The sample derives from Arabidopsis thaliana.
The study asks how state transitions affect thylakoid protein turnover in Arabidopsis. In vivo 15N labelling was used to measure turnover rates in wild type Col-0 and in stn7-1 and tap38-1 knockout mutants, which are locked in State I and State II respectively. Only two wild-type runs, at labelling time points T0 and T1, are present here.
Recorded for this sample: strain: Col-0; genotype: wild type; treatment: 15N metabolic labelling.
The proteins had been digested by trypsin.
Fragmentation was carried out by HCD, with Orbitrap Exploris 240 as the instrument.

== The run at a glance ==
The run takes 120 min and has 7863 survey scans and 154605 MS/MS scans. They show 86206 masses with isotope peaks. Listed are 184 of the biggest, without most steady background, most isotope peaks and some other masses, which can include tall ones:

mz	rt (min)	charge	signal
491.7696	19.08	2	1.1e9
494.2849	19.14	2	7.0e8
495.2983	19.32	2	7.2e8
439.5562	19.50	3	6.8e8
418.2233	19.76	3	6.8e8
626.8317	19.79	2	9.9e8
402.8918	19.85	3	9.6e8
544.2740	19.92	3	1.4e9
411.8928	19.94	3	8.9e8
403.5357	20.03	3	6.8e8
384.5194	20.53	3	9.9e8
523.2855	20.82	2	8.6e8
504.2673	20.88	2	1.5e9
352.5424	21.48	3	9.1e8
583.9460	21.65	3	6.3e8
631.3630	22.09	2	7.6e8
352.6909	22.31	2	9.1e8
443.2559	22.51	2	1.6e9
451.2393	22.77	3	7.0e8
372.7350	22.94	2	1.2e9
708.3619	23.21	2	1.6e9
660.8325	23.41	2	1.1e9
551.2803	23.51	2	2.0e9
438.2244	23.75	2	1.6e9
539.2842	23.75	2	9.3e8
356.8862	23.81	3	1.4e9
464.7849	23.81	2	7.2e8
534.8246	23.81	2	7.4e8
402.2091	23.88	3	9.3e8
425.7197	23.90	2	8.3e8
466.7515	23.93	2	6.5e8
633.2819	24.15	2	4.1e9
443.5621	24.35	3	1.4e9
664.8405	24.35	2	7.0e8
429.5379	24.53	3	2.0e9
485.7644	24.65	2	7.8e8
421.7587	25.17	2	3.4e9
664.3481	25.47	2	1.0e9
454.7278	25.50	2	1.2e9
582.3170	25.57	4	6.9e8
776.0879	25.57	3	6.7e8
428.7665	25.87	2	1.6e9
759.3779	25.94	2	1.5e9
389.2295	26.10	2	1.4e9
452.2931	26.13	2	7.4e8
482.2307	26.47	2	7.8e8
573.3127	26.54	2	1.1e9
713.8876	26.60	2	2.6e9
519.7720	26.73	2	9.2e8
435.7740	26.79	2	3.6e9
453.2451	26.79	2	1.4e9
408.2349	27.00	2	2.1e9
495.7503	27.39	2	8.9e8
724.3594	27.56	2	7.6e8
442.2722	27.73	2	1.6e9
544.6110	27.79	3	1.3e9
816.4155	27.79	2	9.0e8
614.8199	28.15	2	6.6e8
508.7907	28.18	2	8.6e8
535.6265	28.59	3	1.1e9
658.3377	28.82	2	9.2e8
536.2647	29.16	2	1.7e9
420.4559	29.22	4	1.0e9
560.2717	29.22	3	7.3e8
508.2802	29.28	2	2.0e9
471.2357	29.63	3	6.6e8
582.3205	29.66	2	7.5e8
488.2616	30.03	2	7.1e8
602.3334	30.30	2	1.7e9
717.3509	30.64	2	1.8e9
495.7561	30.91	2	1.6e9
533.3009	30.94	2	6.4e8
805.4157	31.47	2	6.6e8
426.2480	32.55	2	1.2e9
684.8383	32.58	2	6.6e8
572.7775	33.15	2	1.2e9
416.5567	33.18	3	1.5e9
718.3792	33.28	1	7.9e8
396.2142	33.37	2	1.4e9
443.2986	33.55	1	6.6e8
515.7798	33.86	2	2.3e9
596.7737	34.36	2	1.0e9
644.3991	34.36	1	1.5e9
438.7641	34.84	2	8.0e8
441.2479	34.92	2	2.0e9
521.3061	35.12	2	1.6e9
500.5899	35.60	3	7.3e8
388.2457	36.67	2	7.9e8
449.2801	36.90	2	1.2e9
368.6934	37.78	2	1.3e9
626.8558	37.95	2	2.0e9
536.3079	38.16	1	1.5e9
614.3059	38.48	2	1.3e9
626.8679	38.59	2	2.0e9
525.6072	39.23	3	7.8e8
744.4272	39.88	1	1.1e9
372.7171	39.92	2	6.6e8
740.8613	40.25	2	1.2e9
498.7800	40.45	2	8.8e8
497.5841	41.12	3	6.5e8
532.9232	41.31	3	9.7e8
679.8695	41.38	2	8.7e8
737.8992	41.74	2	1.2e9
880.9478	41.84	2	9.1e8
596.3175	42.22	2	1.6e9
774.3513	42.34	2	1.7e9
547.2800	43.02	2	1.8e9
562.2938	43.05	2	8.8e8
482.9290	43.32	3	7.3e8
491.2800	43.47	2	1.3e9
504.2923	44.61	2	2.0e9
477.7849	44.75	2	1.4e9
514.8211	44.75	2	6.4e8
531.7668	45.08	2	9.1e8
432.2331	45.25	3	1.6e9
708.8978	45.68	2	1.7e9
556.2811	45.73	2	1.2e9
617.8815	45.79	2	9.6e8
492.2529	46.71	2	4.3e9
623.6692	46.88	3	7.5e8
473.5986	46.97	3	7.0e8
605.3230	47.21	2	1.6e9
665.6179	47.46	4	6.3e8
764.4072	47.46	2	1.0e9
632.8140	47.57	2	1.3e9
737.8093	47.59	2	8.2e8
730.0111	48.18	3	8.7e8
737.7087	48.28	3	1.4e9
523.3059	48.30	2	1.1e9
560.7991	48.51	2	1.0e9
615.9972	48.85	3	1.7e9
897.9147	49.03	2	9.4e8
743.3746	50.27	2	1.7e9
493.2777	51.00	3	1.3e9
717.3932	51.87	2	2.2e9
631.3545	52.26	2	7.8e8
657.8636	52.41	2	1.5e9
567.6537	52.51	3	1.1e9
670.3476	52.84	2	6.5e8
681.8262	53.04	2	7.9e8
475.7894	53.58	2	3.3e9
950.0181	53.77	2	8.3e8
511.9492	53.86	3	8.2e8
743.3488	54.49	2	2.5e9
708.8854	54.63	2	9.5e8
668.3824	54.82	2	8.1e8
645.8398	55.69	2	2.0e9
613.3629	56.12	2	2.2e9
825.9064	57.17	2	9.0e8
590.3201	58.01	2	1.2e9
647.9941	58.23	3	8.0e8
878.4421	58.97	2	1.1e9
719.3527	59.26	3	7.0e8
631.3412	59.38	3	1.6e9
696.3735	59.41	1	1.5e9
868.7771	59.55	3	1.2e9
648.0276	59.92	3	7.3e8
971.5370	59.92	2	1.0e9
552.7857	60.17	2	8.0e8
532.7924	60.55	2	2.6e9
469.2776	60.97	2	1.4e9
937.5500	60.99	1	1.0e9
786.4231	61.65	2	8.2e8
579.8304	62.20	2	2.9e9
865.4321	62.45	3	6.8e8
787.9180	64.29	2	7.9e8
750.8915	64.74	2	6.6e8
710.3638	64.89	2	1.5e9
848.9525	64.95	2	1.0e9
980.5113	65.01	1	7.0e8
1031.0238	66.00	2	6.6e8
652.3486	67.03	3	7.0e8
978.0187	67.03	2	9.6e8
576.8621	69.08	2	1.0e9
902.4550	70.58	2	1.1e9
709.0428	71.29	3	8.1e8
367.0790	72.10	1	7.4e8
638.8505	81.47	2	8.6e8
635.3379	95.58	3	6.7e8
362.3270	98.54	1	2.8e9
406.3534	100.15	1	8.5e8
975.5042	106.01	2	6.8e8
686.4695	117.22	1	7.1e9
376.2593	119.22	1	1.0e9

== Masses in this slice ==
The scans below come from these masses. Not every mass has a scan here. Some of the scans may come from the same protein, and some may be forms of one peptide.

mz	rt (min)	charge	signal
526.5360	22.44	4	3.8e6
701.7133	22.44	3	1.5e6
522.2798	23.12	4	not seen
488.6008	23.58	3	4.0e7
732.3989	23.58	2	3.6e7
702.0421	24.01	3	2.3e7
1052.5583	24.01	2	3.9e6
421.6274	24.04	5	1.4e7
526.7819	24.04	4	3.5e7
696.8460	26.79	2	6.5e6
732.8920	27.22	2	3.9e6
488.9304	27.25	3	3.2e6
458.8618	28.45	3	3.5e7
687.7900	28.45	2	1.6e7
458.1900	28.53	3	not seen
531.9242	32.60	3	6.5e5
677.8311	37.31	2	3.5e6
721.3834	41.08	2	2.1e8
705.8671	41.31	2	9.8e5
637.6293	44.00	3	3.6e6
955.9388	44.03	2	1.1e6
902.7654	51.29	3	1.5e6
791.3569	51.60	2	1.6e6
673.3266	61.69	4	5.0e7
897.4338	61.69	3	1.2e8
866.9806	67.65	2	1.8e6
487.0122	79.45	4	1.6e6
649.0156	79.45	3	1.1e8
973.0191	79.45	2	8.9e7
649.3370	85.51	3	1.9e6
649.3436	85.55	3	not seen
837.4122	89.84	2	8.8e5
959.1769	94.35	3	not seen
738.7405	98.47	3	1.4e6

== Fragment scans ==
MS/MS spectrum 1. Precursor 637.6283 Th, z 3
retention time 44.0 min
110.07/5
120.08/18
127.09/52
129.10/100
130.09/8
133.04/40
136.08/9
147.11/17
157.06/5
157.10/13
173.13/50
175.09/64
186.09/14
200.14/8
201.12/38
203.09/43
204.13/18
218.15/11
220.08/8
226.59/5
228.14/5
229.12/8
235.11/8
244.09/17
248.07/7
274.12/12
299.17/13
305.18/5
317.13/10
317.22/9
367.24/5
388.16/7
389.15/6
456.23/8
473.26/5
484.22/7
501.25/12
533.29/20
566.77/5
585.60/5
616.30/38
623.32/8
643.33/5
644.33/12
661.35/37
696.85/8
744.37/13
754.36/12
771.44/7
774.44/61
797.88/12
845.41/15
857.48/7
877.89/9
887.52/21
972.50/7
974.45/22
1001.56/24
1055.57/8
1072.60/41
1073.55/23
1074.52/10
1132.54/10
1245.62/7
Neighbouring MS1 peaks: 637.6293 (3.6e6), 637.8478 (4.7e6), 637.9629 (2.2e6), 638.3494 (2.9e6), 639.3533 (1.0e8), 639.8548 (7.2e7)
Fragment matches: 147.11 = y1, 218.15 = y2, 616.30 = y6, 857.48 = y8, 972.50 = y9, 1132.54 = y10, 566.77 = y10++, 1245.62 = y11, 623.32 = y11++, 696.85 = y12++, 754.36 = y13++, 797.88 = y14++, 877.89 = y15++, 585.60 = y15+++, 157.10 = b2, 317.13 = b3, 130.09 = y1-NH3, 200.14 = y2-H2O, 201.12 = y2-NH3, 129.10 = a2, 389.15 = int LC(cam)D, 120.08 = imm(F), 133.04 = imm(C(cam))
Rank 1: GVC(cam)SN(deam)FLC(cam)DLKPGDEAK
P(correct): 98%

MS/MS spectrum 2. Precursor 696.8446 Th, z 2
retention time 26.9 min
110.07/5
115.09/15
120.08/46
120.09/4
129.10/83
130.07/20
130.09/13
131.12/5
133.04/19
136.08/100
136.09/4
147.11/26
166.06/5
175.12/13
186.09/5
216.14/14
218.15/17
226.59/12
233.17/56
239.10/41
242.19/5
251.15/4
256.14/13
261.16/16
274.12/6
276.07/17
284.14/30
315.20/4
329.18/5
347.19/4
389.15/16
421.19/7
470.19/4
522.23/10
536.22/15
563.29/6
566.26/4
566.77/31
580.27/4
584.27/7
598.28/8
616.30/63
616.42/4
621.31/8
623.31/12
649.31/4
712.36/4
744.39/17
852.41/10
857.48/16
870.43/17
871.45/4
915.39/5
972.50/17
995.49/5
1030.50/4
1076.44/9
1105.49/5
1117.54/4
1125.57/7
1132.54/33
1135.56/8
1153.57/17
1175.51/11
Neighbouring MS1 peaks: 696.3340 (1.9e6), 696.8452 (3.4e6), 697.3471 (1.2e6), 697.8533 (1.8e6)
Compared with scan 1, the neutral mass is about 518.19 Da lighter. Recurring here: scan 1's y1, y2, y6, y8, y9, y10, y10++ and y11++.
Fragment matches: 147.11 = y1, 218.15 = y2, 347.19 = y3, 616.30 = y6, 744.39 = y7, 857.48 = y8, 972.50 = y9, 1132.54 = y10, 566.77 = y10++, 623.31 = y11++, 261.16 = b2, 421.19 = b3, 536.22 = b4, 649.31 = b5, 129.10 = y1-H2O, 130.09 = y1-NH3, 329.18 = y3-H2O, 598.28 = y6-H2O, 233.17 = a2, 621.31 = a5, 242.19 = int LK, 274.12 = int LC(cam), 276.07 = int C(cam)D, 389.15 = int LC(cam)D, 120.08 = imm(F), 133.04 = imm(C(cam))
Rank 1: FLC(cam)DLKPGDEAK
P(correct): 99%

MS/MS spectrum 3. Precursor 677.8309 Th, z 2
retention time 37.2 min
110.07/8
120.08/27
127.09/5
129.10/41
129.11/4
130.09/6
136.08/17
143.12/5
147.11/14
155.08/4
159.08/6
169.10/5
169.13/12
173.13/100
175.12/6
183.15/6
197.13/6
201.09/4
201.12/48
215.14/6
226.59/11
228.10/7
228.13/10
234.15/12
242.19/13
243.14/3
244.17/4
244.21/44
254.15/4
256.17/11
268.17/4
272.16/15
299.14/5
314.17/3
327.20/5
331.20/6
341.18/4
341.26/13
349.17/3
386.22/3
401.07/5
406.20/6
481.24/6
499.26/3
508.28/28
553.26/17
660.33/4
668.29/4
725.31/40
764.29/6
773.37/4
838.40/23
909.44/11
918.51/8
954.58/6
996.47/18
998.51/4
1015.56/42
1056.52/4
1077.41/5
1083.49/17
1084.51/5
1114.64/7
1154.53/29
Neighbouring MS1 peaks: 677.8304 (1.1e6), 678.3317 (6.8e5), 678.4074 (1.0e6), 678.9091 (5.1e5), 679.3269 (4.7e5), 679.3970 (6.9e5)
Fragment matches: 147.11 = y1, 234.15 = y2, 349.17 = y3, 406.20 = y4, 553.26 = y5, 668.29 = y6, 725.31 = y7, 838.40 = y8, 909.44 = y9, 996.47 = y10, 1083.49 = y11, 1154.53 = y12, 201.12 = b2, 272.16 = b3, 129.10 = y1-H2O, 130.09 = y1-NH3, 254.15 = b3-H2O, 341.18 = b4-H2O, 499.26 = b6-H2O, 173.13 = a2, 244.17 = a3, 159.08 = int AS, 120.08 = imm(F)
Rank 1: SIASSAIGDFGDSK
P(correct): 99%

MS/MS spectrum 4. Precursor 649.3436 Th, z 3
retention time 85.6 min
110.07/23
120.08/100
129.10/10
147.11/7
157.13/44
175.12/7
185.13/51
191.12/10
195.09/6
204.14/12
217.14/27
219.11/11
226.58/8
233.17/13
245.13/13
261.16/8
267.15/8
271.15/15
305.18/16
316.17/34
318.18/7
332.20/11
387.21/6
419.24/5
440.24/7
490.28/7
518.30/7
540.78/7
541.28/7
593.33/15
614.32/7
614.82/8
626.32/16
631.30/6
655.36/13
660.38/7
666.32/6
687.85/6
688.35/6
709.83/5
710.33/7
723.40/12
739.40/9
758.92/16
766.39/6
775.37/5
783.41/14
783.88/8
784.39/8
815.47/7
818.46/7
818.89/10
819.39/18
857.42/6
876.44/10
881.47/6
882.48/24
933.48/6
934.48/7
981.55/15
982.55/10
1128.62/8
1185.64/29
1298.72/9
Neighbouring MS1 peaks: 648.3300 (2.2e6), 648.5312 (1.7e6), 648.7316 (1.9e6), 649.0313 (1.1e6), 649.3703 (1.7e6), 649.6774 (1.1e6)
Fragment matches: 175.12 = y1, 419.24 = y3, 490.28 = y4, 660.38 = y6, 818.46 = y8, 857.42 = b8, 120.08 = imm(F)
Rank 1: DPN(deam)ATIIMLGTGTGIAPFR
P(correct): 55%

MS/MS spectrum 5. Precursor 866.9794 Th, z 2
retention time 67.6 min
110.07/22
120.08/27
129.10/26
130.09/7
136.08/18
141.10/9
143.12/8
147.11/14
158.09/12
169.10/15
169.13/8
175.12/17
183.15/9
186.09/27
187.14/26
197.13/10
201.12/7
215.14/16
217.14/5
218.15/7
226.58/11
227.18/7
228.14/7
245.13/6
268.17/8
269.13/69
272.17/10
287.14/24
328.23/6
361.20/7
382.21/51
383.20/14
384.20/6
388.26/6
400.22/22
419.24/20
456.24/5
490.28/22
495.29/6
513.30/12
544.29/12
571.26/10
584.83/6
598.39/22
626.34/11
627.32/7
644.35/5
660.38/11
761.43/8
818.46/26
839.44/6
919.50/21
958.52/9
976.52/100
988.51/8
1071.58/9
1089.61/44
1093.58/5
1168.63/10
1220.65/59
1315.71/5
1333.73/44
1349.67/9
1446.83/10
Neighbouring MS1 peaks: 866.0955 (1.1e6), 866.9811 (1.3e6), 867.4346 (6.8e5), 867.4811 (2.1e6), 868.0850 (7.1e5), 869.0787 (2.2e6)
Fragment matches: 175.12 = y1, 419.24 = y3, 490.28 = y4, 660.38 = y6, 761.43 = y7, 818.46 = y8, 919.50 = y9, 976.52 = y10, 1089.61 = y11, 1220.65 = y12, 1333.73 = y13, 1446.83 = y14, 186.09 = b2, 287.14 = b3, 400.22 = b4, 513.30 = b5, 644.35 = b6, 958.52 = y10-H2O, 1315.71 = y13-H2O, 269.13 = b3-H2O, 382.21 = b4-H2O, 495.29 = b5-H2O, 626.34 = b6-H2O, 627.32 = b6-NH3, 158.09 = a2, 141.10 = int AP-CO, 169.10 = int AP, 187.14 = int TI-CO, 197.13 = int TI-H2O, 215.14 = int TI, 217.14 = int IM-CO, 227.18 = int II, 245.13 = int IM, 328.23 = int TII, 120.08 = imm(F)
Rank 1: NATIIMLGTGTGIAPFR
P(correct): 99%

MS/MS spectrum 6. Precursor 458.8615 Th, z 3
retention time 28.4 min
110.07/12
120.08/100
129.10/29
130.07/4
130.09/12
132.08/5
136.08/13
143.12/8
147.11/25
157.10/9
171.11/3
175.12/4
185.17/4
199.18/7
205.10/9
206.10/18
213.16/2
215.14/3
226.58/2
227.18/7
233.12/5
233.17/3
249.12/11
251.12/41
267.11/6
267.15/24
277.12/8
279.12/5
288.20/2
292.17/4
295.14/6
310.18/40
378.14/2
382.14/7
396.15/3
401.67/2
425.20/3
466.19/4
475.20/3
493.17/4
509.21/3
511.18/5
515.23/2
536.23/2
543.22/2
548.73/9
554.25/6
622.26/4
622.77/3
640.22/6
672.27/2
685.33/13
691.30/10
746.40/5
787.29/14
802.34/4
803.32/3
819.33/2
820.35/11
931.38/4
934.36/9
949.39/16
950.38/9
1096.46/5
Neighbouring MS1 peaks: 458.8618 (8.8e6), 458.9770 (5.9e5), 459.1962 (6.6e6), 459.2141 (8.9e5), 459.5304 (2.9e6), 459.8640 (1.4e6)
Fragment matches: 147.11 = y1, 310.18 = y2, 425.20 = y3, 554.25 = y4, 691.30 = y5, 820.35 = y6, 949.39 = y7, 475.20 = y7++, 1096.46 = y8, 548.73 = y8++, 279.12 = b2, 950.38 = b7, 129.10 = y1-H2O, 130.09 = y1-NH3, 292.17 = y2-H2O, 536.23 = y4-H2O, 802.34 = y6-H2O, 401.67 = y6-H2O++, 931.38 = y7-H2O, 466.19 = y7-H2O++, 803.32 = b6-H2O, 251.12 = a2, 249.12 = int FE-CO, 267.11 = int EH, 267.15 = int FF-CO, 277.12 = int FE, 295.14 = int FF, 378.14 = int EEH-H2O, 382.14 = int HED, 396.15 = int EEH, 543.22 = int FEEH, 110.07 = imm(H), 120.08 = imm(F), 136.08 = imm(Y)
Rank 1: MFFEEHEDYK
P(correct): 99%

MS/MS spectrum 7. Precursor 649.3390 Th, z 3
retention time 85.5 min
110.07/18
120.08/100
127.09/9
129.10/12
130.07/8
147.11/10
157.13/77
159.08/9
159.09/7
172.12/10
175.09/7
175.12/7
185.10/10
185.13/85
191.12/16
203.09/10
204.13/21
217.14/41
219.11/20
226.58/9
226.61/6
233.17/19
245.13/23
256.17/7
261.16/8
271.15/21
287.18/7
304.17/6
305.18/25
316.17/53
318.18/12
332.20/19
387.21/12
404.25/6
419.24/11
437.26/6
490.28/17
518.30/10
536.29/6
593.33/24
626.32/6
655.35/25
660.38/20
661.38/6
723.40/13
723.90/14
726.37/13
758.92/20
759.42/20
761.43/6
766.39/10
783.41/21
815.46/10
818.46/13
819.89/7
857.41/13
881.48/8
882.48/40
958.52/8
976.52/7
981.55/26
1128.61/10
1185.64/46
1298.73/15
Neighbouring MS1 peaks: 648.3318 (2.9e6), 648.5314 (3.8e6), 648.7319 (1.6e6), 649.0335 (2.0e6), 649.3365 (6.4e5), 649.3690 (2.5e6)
Against scan 5, this peptide measures about 213.05 Da heavier. Recurring here: that scan's y1, y3, y4, y6, y7, y8 and y10. Shifted by that mass: scan 5's b5 to 726.37 (b7 here), b6 to 857.41 (b8 here).
Fragment matches: 175.12 = y1, 419.24 = y3, 490.28 = y4, 660.38 = y6, 761.43 = y7, 818.46 = y8, 976.52 = y10, 723.90 = y14++, 726.37 = b7, 857.41 = b8, 958.52 = y10-H2O, 120.08 = imm(F)
Rank 1: DPN(deam)ATIIMLGTGTGIAPFR
P(correct): 90%

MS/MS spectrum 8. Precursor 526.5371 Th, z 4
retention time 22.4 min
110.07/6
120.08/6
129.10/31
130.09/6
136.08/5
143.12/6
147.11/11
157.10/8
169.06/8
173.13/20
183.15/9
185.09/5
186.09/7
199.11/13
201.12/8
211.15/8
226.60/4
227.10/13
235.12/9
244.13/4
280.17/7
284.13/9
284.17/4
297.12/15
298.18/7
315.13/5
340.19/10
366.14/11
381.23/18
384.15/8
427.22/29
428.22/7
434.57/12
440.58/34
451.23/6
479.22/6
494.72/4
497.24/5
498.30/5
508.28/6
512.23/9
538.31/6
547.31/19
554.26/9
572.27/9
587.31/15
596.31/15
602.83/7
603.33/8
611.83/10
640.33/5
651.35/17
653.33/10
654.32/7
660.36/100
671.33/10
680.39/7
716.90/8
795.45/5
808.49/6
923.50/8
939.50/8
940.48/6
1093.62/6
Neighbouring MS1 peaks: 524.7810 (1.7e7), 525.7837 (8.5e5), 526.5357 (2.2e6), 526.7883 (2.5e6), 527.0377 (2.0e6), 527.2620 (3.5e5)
Fragment matches: 147.11 = y1, 284.17 = y2, 381.23 = y3, 680.39 = y6, 808.49 = y7, 923.50 = y8, 1093.62 = y10, 547.31 = y10++, 611.83 = y11++, 660.36 = y12++, 440.58 = y12+++, 716.90 = y13++, 315.13 = b3, 572.27 = b6, 671.33 = b7, 129.10 = y1-H2O, 130.09 = y1-NH3, 538.31 = y10-H2O++, 602.83 = y11-H2O++, 651.35 = y12-H2O++, 169.06 = b2-H2O, 297.12 = b3-H2O, 384.15 = b4-H2O, 497.24 = b5-H2O, 554.26 = b6-H2O, 653.33 = b7-H2O, 157.10 = int GV, 173.13 = int SI-CO, 183.15 = int IP-CO, 186.09 = int GQ, 199.11 = int PE-CO, 201.12 = int SI, 211.15 = int IP, 227.10 = int PE, 235.12 = int PH, 244.13 = int DK, 284.13 = int PEG, 340.19 = int IPE, 512.23 = int PEGID, 640.33 = int PEGIDK, 110.07 = imm(H), 603.33 = y11-H2O++ iso1
Rank 1: EGQSIGVIPEGIDKNGKPHK
P(correct): 99%

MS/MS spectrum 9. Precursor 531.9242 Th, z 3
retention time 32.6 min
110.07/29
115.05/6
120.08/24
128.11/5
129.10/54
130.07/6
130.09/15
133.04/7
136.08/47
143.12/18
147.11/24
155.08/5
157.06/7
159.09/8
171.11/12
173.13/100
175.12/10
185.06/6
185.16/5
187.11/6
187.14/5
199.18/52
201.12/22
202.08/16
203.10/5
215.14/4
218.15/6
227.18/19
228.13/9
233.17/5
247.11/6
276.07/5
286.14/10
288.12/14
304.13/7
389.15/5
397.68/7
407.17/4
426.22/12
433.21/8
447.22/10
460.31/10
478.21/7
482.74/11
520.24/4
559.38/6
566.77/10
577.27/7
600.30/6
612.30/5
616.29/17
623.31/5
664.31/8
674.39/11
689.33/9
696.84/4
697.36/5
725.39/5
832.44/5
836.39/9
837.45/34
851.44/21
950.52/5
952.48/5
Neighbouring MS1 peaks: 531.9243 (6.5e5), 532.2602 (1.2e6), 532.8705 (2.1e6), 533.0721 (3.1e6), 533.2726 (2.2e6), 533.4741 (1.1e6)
Relative to scan 2, the neutral mass is about 201.08 Da heavier. The peaks in common include scan 2's y1, y2, y6 and y11++.
Fragment matches: 147.11 = y1, 218.15 = y2, 616.29 = y6, 623.31 = y11++, 696.84 = y12++, 202.08 = b2, 566.77 = b10++, 129.10 = y1-H2O, 130.09 = y1-NH3, 201.12 = y2-NH3, 185.06 = b2-NH3, 120.08 = imm(F), 133.04 = imm(C(cam))
Rank 1: SNFLC(cam)DLKPGDEAK
P(correct): 90%

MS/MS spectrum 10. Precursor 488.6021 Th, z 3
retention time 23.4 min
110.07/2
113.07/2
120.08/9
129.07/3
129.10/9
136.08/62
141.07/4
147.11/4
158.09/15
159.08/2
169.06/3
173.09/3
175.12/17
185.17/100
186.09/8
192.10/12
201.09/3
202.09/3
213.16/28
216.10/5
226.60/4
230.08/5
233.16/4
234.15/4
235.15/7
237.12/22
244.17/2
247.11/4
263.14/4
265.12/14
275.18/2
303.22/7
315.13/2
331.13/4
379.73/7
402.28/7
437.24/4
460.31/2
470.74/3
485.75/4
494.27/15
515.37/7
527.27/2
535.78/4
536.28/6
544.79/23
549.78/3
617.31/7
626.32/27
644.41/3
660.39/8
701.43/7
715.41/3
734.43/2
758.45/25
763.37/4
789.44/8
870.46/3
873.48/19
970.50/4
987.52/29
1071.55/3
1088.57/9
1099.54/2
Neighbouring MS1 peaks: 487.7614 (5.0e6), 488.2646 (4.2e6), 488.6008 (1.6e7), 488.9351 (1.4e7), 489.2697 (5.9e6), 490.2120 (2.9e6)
Fragment matches: 515.37 = y5, 644.41 = y6, 701.43 = y7, 758.45 = y8, 379.73 = y8++, 873.48 = y9, 437.24 = y9++, 987.52 = y10, 494.27 = y10++, 1088.57 = y11, 544.79 = y11++, 626.32 = y12++, 213.16 = b2, 763.37 = b7, 970.50 = y10-NH3, 485.75 = y10-NH3++, 1071.55 = y11-NH3, 535.78 = y11-H2O++, 536.28 = y11-NH3++, 617.31 = y12-H2O++, 185.17 = a2, 202.09 = int ND-CO, 230.08 = int ND, 331.13 = int TND, 136.08 = imm(Y)
Rank 1: LVYTNDGGEIVKGV
P(correct): 99%

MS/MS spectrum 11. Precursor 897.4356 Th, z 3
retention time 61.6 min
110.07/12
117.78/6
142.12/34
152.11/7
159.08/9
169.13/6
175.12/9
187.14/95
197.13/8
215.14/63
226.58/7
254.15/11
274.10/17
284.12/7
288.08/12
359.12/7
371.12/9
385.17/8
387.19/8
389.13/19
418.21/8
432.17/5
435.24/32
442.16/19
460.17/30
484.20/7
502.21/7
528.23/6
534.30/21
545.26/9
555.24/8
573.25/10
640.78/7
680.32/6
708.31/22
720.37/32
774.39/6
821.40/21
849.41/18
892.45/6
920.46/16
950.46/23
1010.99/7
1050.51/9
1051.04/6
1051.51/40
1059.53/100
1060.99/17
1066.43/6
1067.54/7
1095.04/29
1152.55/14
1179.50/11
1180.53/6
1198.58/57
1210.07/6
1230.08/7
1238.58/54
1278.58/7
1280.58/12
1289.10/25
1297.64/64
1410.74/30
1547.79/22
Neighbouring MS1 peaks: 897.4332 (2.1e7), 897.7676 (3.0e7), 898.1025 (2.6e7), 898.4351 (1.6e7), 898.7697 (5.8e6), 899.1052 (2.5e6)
Fragment matches: 175.12 = y1, 435.24 = y3, 534.30 = y4, 720.37 = y6, 849.41 = y7, 950.46 = y8, 1051.51 = y9, 1198.58 = y10, 1297.64 = y11, 1410.74 = y12, 1547.79 = y13, 774.39 = y13++, 1010.99 = y17++, 1059.53 = y18++, 1095.04 = y19++, 1152.55 = y20++, 1210.07 = y21++, 1238.58 = y22++, 1289.10 = y23++, 215.14 = b2, 387.19 = b4, 502.21 = b5, 573.25 = b6, 640.78 = b12++, 418.21 = y3-NH3, 1050.51 = y18-H2O++, 1280.58 = y23-NH3++, 197.13 = b2-H2O, 254.15 = b3-H2O, 484.20 = b5-H2O, 555.24 = b6-H2O, 187.14 = a2, 545.26 = a6, 159.08 = int TG, 274.10 = int TGD, 284.12 = int DAP, 288.08 = int GDD, 359.12 = int GDDA, 385.17 = int PGET, 389.13 = int TGDD, 708.31 = int PGETWH, 110.07 = imm(H)
Rank 1: ITGDDAPGETWHIVFTTEGEVPYR
P(correct): 99%

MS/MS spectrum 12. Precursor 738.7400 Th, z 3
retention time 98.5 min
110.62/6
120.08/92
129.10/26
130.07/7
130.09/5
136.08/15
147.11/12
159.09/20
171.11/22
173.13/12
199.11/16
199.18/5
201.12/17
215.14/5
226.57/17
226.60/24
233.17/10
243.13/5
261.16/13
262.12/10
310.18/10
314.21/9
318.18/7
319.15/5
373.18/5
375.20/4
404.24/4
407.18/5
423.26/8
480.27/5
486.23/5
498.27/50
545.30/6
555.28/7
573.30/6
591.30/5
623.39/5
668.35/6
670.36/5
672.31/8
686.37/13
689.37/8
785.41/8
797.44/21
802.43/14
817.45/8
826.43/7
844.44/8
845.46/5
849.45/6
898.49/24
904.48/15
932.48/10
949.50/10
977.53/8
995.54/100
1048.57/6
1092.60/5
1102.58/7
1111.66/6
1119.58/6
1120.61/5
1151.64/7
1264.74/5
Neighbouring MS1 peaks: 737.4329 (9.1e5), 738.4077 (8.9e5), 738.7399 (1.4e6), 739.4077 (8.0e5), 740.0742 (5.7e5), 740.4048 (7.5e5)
Fragment matches: 147.11 = y1, 310.18 = y2, 423.26 = y3, 623.39 = y5, 797.44 = y7, 898.49 = y8, 995.54 = y9, 498.27 = y9++, 1151.64 = y11, 1264.74 = y12, 262.12 = b2, 319.15 = b3, 802.43 = b7, 949.50 = b8, 1119.58 = b10, 129.10 = y1-H2O, 130.09 = y1-NH3, 977.53 = y9-H2O, 486.23 = b5-NH3, 672.31 = b6-NH3, 785.41 = b7-NH3, 932.48 = b8-NH3, 1102.58 = b10-NH3, 171.11 = int GL, 173.13 = int SL-CO, 199.11 = int PT, 201.12 = int SL, 233.17 = int LF-CO, 261.16 = int LF, 314.21 = int SLL, 318.18 = int FLG, 373.18 = int PTSS, 120.08 = imm(F), 136.08 = imm(Y), 159.09 = imm(W)
Rank 1: FNGLAWLFLGVPTSSSLLYK via the M+1 peak
P(correct): 99%

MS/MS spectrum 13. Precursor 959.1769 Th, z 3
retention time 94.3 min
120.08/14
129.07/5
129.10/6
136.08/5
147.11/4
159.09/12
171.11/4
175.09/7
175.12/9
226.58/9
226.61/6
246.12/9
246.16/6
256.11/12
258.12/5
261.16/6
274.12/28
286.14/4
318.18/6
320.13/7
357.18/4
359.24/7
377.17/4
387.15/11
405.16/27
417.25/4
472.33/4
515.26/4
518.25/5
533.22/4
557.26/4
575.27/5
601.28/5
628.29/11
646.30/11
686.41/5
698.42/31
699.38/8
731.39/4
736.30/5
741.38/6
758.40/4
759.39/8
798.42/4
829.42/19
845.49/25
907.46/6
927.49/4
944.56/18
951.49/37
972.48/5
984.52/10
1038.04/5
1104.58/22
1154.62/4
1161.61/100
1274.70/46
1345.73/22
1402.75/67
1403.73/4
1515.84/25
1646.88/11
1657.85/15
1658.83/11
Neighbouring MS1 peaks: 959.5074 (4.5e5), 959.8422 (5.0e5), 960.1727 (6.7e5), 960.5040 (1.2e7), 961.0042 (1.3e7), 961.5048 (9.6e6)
Fragment matches: 147.11 = y1, 972.48 = y7, 1657.85 = y14, 829.42 = y14++, 907.46 = y16++, 129.10 = y1-H2O, 120.08 = imm(F), 136.08 = imm(Y), 159.09 = imm(W)
Rank 1: FNGLAWLFLGVPTSSSLLYKEEFEK
P(correct): 60%

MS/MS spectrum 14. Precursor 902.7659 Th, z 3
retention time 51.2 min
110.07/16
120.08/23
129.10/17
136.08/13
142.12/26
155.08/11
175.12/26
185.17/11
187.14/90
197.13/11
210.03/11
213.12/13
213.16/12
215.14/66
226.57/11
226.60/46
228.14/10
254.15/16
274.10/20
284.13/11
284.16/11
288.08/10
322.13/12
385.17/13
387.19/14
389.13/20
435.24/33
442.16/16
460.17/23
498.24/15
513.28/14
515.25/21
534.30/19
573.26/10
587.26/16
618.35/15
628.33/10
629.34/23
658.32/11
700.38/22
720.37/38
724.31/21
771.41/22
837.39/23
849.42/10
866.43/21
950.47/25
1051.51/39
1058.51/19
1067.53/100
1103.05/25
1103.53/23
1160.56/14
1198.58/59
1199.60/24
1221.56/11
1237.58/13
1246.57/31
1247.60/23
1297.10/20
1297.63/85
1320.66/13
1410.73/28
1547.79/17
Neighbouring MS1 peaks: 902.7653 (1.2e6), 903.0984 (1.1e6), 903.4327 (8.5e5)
Fragment matches: 175.12 = y1, 435.24 = y3, 534.30 = y4, 720.37 = y6, 849.42 = y7, 950.47 = y8, 1051.51 = y9, 1198.58 = y10, 1297.63 = y11, 1410.73 = y12, 1547.79 = y13, 1067.53 = y18++, 1103.05 = y19++, 1160.56 = y20++, 1246.57 = y22++, 1297.10 = y23++, 215.14 = b2, 387.19 = b4, 573.26 = b6, 866.43 = y14-H2O++, 1058.51 = y18-H2O++, 1237.58 = y22-H2O++, 197.13 = b2-H2O, 254.15 = b3-H2O, 187.14 = a2, 155.08 = int PG, 185.17 = int IV-CO, 213.16 = int IV, 274.10 = int TGD, 284.13 = int DAP, 288.08 = int GDD, 385.17 = int PGET, 389.13 = int TGDD, 724.31 = int PGETW(ox)H, 110.07 = imm(H), 120.08 = imm(F), 136.08 = imm(Y)
Rank 1: ITGDDAPGETW(ox)HIVFTTEGEVPYR
P(correct): 35%
Alternatives: ITGDDAP(ox)GETWHIVFTTEGEVPYR [35%]

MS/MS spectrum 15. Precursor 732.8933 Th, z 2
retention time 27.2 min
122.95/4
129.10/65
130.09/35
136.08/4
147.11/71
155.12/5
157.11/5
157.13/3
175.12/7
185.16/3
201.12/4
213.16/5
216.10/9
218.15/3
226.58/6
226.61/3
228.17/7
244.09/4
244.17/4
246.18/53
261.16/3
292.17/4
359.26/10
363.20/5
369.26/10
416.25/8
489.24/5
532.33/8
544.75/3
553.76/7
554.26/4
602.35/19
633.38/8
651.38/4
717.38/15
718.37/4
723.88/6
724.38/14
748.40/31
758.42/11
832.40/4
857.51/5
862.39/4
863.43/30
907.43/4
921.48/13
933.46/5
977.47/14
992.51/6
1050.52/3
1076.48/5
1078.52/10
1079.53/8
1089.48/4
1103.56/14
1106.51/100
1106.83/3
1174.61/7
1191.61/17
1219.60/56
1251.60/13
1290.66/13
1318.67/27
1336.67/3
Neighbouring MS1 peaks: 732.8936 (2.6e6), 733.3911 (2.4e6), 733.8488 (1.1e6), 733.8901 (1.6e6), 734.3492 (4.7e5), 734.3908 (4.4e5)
Fragment matches: 147.11 = y1, 246.18 = y2, 359.26 = y3, 602.35 = y6, 717.38 = y7, 832.40 = y8, 933.46 = y9, 369.26 = b3, 532.33 = b4, 633.38 = b5, 748.40 = b6, 863.43 = b7, 977.47 = b9, 489.24 = b9++, 1106.51 = b10, 553.76 = b10++, 1219.60 = b11, 1318.67 = b12, 129.10 = y1-H2O, 130.09 = y1-NH3, 228.17 = y2-H2O, 1078.52 = y10-H2O, 1290.66 = y12-H2O, 1089.48 = b10-NH3, 544.75 = b10-H2O++, 1191.61 = a11, 723.88 = prec-H2O++, 724.38 = prec-NH3++, 185.16 = int LV-CO, 213.16 = int LV, 244.09 = int GGE, 136.08 = imm(Y)
Rank 1: RLVYTN(deam)DGGEIVK
P(correct): 99%

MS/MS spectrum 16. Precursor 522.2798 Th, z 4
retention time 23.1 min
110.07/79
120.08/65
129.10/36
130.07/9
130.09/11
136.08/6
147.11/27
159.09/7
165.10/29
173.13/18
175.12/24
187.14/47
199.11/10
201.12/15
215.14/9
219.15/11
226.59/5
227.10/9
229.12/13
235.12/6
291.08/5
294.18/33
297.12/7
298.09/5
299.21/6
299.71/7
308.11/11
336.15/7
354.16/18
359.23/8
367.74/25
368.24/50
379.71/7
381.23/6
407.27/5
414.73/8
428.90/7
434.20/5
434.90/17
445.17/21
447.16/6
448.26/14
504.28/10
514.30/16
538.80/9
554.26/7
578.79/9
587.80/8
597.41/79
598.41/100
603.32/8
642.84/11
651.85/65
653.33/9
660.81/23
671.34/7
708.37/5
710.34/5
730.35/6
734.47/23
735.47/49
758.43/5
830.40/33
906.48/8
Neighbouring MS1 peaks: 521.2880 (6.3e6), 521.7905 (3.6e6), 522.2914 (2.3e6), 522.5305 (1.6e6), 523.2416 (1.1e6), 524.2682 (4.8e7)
Fragment matches: 147.11 = y1, 381.23 = y3, 906.48 = y8, 538.80 = y10++, 603.32 = y11++, 651.85 = y12++, 434.90 = y12+++, 671.34 = b7, 129.10 = y1-H2O, 130.09 = y1-NH3, 642.84 = y12-H2O++, 297.12 = b3-H2O, 554.26 = b6-H2O, 653.33 = b7-H2O, 110.07 = imm(H)
Rank 1: EGQSIGVIPEGIDKN(-nh3)GKPHK
P(correct): 35%

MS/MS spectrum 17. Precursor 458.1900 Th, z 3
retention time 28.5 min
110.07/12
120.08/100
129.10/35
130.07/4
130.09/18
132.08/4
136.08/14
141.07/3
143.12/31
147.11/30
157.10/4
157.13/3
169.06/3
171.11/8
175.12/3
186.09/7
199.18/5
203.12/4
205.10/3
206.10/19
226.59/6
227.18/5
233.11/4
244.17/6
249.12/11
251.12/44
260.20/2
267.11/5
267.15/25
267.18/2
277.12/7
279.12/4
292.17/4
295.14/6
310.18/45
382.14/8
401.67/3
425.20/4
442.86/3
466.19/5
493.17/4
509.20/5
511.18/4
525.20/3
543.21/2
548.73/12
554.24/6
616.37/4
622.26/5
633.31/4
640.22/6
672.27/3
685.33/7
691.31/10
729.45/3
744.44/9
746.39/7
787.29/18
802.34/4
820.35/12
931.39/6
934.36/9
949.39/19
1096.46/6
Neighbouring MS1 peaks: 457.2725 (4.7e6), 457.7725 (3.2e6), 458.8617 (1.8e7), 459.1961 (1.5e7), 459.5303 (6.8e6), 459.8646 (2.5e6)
Fragment matches: none
Rank 1: unidentified

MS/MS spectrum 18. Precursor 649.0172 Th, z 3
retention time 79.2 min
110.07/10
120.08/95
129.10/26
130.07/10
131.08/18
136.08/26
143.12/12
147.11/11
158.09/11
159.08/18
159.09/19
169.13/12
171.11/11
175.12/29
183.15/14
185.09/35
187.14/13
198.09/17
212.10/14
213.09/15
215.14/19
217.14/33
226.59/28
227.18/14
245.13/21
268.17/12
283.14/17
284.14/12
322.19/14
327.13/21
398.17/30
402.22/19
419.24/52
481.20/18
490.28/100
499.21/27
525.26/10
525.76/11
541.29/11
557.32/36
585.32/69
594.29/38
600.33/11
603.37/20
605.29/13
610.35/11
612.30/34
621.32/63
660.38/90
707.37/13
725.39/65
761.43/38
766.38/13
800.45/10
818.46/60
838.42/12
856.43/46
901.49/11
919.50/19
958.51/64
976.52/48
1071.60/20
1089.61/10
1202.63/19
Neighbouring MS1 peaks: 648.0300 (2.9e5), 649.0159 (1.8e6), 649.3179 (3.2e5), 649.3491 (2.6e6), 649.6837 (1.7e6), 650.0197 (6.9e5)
Against scan 7, this peptide measures about 0.97 Da lighter. The peaks in common include scan 7's y1, y3, y4, y6, y7, y8 and y10. Shifted by that mass: that scan's b7 to 725.39, b8 to 856.43.
Fragment matches: 175.12 = y1, 322.19 = y2, 419.24 = y3, 490.28 = y4, 603.37 = y5, 660.38 = y6, 761.43 = y7, 818.46 = y8, 919.50 = y9, 976.52 = y10, 1089.61 = y11, 213.09 = b2, 327.13 = b3, 398.17 = b4, 499.21 = b5, 612.30 = b6, 725.39 = b7, 856.43 = b8, 158.09 = y1-NH3, 402.22 = y3-NH3, 800.45 = y8-H2O, 901.49 = y9-H2O, 958.51 = y10-H2O, 1071.60 = y11-H2O, 1202.63 = y12-H2O, 594.29 = b6-H2O, 707.37 = b7-H2O, 838.42 = b8-H2O, 185.09 = a2, 131.08 = int GT-CO, 143.12 = int LG-CO, 159.08 = int GT, 171.11 = int LG, 187.14 = int TI-CO, 212.10 = int PN, 215.14 = int TI, 217.14 = int IM-CO, 227.18 = int II, 245.13 = int IM, 283.14 = int PNA, 610.35 = int PNATII, 120.08 = imm(F)
Rank 1: DPNATIIMLGTGTGIAPFR
P(correct): 99%

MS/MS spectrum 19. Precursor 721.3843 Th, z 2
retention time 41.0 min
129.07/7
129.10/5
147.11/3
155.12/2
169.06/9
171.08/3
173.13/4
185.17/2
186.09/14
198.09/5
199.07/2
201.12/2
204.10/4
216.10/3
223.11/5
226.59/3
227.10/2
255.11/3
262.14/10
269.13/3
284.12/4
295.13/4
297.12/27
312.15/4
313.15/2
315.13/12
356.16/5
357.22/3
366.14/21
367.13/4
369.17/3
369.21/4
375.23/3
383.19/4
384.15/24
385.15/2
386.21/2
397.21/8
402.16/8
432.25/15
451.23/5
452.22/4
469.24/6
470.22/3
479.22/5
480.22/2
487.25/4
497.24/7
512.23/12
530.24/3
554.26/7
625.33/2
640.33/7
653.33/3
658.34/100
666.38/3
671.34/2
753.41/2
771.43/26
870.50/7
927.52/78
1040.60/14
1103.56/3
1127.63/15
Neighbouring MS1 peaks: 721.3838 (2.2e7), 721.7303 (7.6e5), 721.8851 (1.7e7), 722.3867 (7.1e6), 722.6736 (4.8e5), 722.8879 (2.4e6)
Against scan 8, this peptide measures about 661.37 Da lighter. The peaks in common include that scan's b3, b7 and y1. Moved by the same mass: scan 8's y8 to 262.14 (y2 here), y10 to 432.25 (y4 here).
Fragment matches: 147.11 = y1, 262.14 = y2, 375.23 = y3, 432.25 = y4, 658.34 = y6, 771.43 = y7, 870.50 = y8, 927.52 = y9, 1040.60 = y10, 1127.63 = y11, 315.13 = b3, 402.16 = b4, 671.34 = b7, 129.10 = y1-H2O, 357.22 = y3-H2O, 640.33 = y6-H2O, 753.41 = y7-H2O, 169.06 = b2-H2O, 297.12 = b3-H2O, 384.15 = b4-H2O, 497.24 = b5-H2O, 554.26 = b6-H2O, 653.33 = b7-H2O, 173.13 = int SI-CO, 186.09 = int GQ, 198.09 = int QS-H2O, 201.12 = int SI, 216.10 = int QS, 227.10 = int PE, 284.12 = int PEG, 386.21 = int GQSI, 397.21 = int IPEG, 512.23 = int PEGID
Rank 1: EGQSIGVIPEGIDK
P(correct): 99%

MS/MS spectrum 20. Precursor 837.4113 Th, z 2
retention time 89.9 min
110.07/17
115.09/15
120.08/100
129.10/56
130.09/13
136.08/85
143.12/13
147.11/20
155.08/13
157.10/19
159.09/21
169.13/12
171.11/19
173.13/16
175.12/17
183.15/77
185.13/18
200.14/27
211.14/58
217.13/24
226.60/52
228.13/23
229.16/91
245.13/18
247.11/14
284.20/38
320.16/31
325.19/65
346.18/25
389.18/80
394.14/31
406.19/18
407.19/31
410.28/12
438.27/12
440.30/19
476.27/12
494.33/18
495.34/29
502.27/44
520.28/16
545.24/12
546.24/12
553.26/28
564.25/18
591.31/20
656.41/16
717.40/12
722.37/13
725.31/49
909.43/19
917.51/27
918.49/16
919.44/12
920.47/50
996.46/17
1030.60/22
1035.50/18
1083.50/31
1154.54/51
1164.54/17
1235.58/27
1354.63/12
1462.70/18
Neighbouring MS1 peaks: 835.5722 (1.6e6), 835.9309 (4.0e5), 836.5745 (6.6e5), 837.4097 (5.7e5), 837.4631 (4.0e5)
Relative to scan 3, this peptide measures about 319.16 Da heavier. Recurring here: scan 3's y1, y4, y5, y7, y9, y10, y11 and y12. Shifted by that mass: scan 3's b2 to 520.28 (b4 here), b3 to 591.31 (b5 here).
Fragment matches: 147.11 = y1, 406.19 = y4, 553.26 = y5, 725.31 = y7, 909.43 = y9, 996.46 = y10, 1083.50 = y11, 1154.54 = y12, 157.10 = b1, 320.16 = b2, 407.19 = b3, 520.28 = b4, 591.31 = b5, 130.09 = y1-NH3, 389.18 = b3-H2O, 502.27 = b4-H2O, 129.10 = a1, 143.12 = int IG-CO, 171.11 = int IG, 185.13 = int IA, 120.08 = imm(F), 136.08 = imm(Y)
Rank 1: (carb)-LYSIASSAIGDFGDSK
P(correct): 90%

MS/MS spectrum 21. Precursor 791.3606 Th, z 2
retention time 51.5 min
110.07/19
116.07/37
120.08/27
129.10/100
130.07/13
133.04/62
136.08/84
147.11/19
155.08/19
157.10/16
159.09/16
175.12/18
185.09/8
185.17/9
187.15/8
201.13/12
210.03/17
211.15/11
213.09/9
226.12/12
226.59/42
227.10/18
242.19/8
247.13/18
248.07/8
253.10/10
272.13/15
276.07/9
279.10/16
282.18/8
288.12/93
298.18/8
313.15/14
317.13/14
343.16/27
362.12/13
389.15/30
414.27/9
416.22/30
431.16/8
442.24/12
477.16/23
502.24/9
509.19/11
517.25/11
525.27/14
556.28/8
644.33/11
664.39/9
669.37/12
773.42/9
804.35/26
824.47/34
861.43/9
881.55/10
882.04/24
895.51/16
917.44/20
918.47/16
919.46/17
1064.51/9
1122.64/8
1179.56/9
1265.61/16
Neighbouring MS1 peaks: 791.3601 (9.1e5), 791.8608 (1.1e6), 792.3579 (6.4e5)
Fragment matches: 288.12 = y3, 416.22 = y4, 644.33 = y6, 804.35 = y7, 917.44 = y8, 1064.51 = y9, 1265.61 = y11, 157.10 = b2, 317.13 = b3, 129.10 = a2, 389.15 = int LC(cam)D, 502.24 = int LC(cam)DL, 509.19 = int C(cam)SNF, 517.25 = int C(cam)DLK, 120.08 = imm(F), 133.04 = imm(C(cam))
Rank 1: GVC(cam)SNFLC(cam)DLKPGD
P(correct): 99%

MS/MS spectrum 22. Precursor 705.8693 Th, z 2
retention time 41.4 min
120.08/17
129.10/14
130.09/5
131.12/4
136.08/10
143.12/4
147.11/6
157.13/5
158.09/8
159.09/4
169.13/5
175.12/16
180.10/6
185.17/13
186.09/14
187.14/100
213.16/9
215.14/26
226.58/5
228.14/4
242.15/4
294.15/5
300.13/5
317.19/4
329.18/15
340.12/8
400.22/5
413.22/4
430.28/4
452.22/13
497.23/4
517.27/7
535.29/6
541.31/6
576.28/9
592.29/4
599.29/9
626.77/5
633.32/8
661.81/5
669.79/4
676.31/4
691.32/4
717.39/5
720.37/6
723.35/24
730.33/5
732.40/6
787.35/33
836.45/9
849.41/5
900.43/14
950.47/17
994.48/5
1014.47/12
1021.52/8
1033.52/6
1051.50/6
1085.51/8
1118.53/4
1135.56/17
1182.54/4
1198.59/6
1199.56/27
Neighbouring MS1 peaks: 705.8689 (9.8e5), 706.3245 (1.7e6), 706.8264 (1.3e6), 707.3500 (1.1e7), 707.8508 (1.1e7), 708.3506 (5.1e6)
Relative to scan 11, the neutral mass is about 1279.56 Da lighter. Shared peaks include scan 11's y1, y6, y7, y8, y9 and y10.
Fragment matches: 175.12 = y1, 720.37 = y6, 849.41 = y7, 950.47 = y8, 1051.50 = y9, 1198.59 = y10, 213.16 = b2, 158.09 = y1-NH3, 185.17 = a2, 120.08 = imm(F), 136.08 = imm(Y)
Rank 1: IVFTTEGEVPYR
P(correct): 95%

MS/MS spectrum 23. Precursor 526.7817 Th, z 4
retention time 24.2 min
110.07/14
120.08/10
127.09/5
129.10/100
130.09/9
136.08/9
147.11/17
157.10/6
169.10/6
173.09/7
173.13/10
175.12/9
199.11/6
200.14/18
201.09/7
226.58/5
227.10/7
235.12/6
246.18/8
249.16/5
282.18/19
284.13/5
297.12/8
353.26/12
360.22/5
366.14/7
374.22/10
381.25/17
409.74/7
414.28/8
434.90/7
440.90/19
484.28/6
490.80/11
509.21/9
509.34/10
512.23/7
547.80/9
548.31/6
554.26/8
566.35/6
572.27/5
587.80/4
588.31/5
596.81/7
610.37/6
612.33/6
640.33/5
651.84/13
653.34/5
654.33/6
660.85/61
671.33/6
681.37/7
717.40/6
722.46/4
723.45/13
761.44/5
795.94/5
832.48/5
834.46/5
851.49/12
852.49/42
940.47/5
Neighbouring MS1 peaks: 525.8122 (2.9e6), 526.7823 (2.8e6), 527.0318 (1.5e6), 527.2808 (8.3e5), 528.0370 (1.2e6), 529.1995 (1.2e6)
Compared with scan 8, the neutral mass is about 0.98 Da heavier. Recurring here: scan 8's b6, b7 and y1. Moved by the same mass, divided by the ion's charge: that scan's y6 to 681.37, y10++ to 547.80, y11++ to 612.33, y12++ to 660.85, y12+++ to 440.90.
Fragment matches: 147.11 = y1, 566.35 = y5, 681.37 = y6, 547.80 = y10++, 612.33 = y11++, 660.85 = y12++, 440.90 = y12+++, 717.40 = y13++, 572.27 = b6, 671.33 = b7, 653.34 = b19+++, 129.10 = y1-H2O, 130.09 = y1-NH3, 651.84 = y12-H2O++, 297.12 = b3-H2O, 554.26 = b6-H2O, 512.23 = int PEGID, 640.33 = int PEGIDK, 110.07 = imm(H)
Rank 1: EGQSIGVIPEGIDKN(deam)GKPHK
P(correct): 90%

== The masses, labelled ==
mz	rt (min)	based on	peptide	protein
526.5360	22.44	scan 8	EGQSIGVIPEGIDKNGKPHK	LFNR1
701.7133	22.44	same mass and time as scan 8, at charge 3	EGQSIGVIPEGIDKNGKPHK	LFNR1
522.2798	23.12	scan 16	EGQSIGVIPEGIDKN(-nh3)GKPHK (only a guess)	LFNR1, if the peptide is right
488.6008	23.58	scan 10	LVYTNDGGEIVKGV	LFNR1
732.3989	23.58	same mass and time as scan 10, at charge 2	LVYTNDGGEIVKGV	LFNR1
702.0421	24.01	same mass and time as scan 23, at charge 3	EGQSIGVIPEGIDKN(deam)GKPHK	LFNR1
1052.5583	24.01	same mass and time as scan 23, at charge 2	EGQSIGVIPEGIDKN(deam)GKPHK	LFNR1
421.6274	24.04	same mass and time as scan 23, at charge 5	EGQSIGVIPEGIDKN(deam)GKPHK	LFNR1
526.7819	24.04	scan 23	EGQSIGVIPEGIDKN(deam)GKPHK	LFNR1
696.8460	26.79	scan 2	FLC(cam)DLKPGDEAK	LFNR1
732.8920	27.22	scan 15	RLVYTN(deam)DGGEIVK	LFNR1
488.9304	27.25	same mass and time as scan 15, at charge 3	RLVYTN(deam)DGGEIVK	LFNR1
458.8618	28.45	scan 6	MFFEEHEDYK	LFNR1
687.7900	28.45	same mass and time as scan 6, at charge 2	MFFEEHEDYK	LFNR1
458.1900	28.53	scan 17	not assigned	-
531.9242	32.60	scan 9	SNFLC(cam)DLKPGDEAK	LFNR1
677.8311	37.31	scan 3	SIASSAIGDFGDSK	LFNR1
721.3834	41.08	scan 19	EGQSIGVIPEGIDK	LFNR1
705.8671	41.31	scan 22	IVFTTEGEVPYR	LFNR1
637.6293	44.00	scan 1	GVC(cam)SN(deam)FLC(cam)DLKPGDEAK	LFNR1
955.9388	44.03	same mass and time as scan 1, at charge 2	GVC(cam)SN(deam)FLC(cam)DLKPGDEAK	LFNR1
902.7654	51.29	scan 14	ITGDDAPGETW(ox)HIVFTTEGEVPYR (only a guess)	LFNR1, if the peptide is right
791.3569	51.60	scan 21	GVC(cam)SNFLC(cam)DLKPGD	LFNR1
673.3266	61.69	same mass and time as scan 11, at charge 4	ITGDDAPGETWHIVFTTEGEVPYR	LFNR1
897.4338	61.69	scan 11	ITGDDAPGETWHIVFTTEGEVPYR	LFNR1
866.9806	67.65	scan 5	NATIIMLGTGTGIAPFR	LFNR1
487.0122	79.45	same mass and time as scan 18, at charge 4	DPNATIIMLGTGTGIAPFR	LFNR1
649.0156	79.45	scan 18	DPNATIIMLGTGTGIAPFR	LFNR1
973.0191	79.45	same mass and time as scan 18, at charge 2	DPNATIIMLGTGTGIAPFR	LFNR1
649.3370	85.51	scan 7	DPN(deam)ATIIMLGTGTGIAPFR	LFNR1
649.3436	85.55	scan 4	DPN(deam)ATIIMLGTGTGIAPFR (uncertain)	LFNR1, if the peptide is right
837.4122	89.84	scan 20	(carb)-LYSIASSAIGDFGDSK	LFNR1
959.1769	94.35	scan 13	FNGLAWLFLGVPTSSSLLYKEEFEK (uncertain)	LFNR1, if the peptide is right
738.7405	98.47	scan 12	FNGLAWLFLGVPTSSSLLYK via the M+1 peak	LFNR1

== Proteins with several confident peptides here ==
- Scans 1, 2, 3, 5, 6, 7, 8, 9, 10, 11, 12, 15, 18, 19, 20, 21, 22 and 23: 16 peptides of Ferredoxin--NADP reductase, leaf isozyme 1, chloroplastic (LFNR1, Q9FKW6). These scans cover residues 94-137, 140-155, 163-192, 206-224 and 230-259 of its 360 residues. Scans 4, 13, 14 and 16 may belong here too.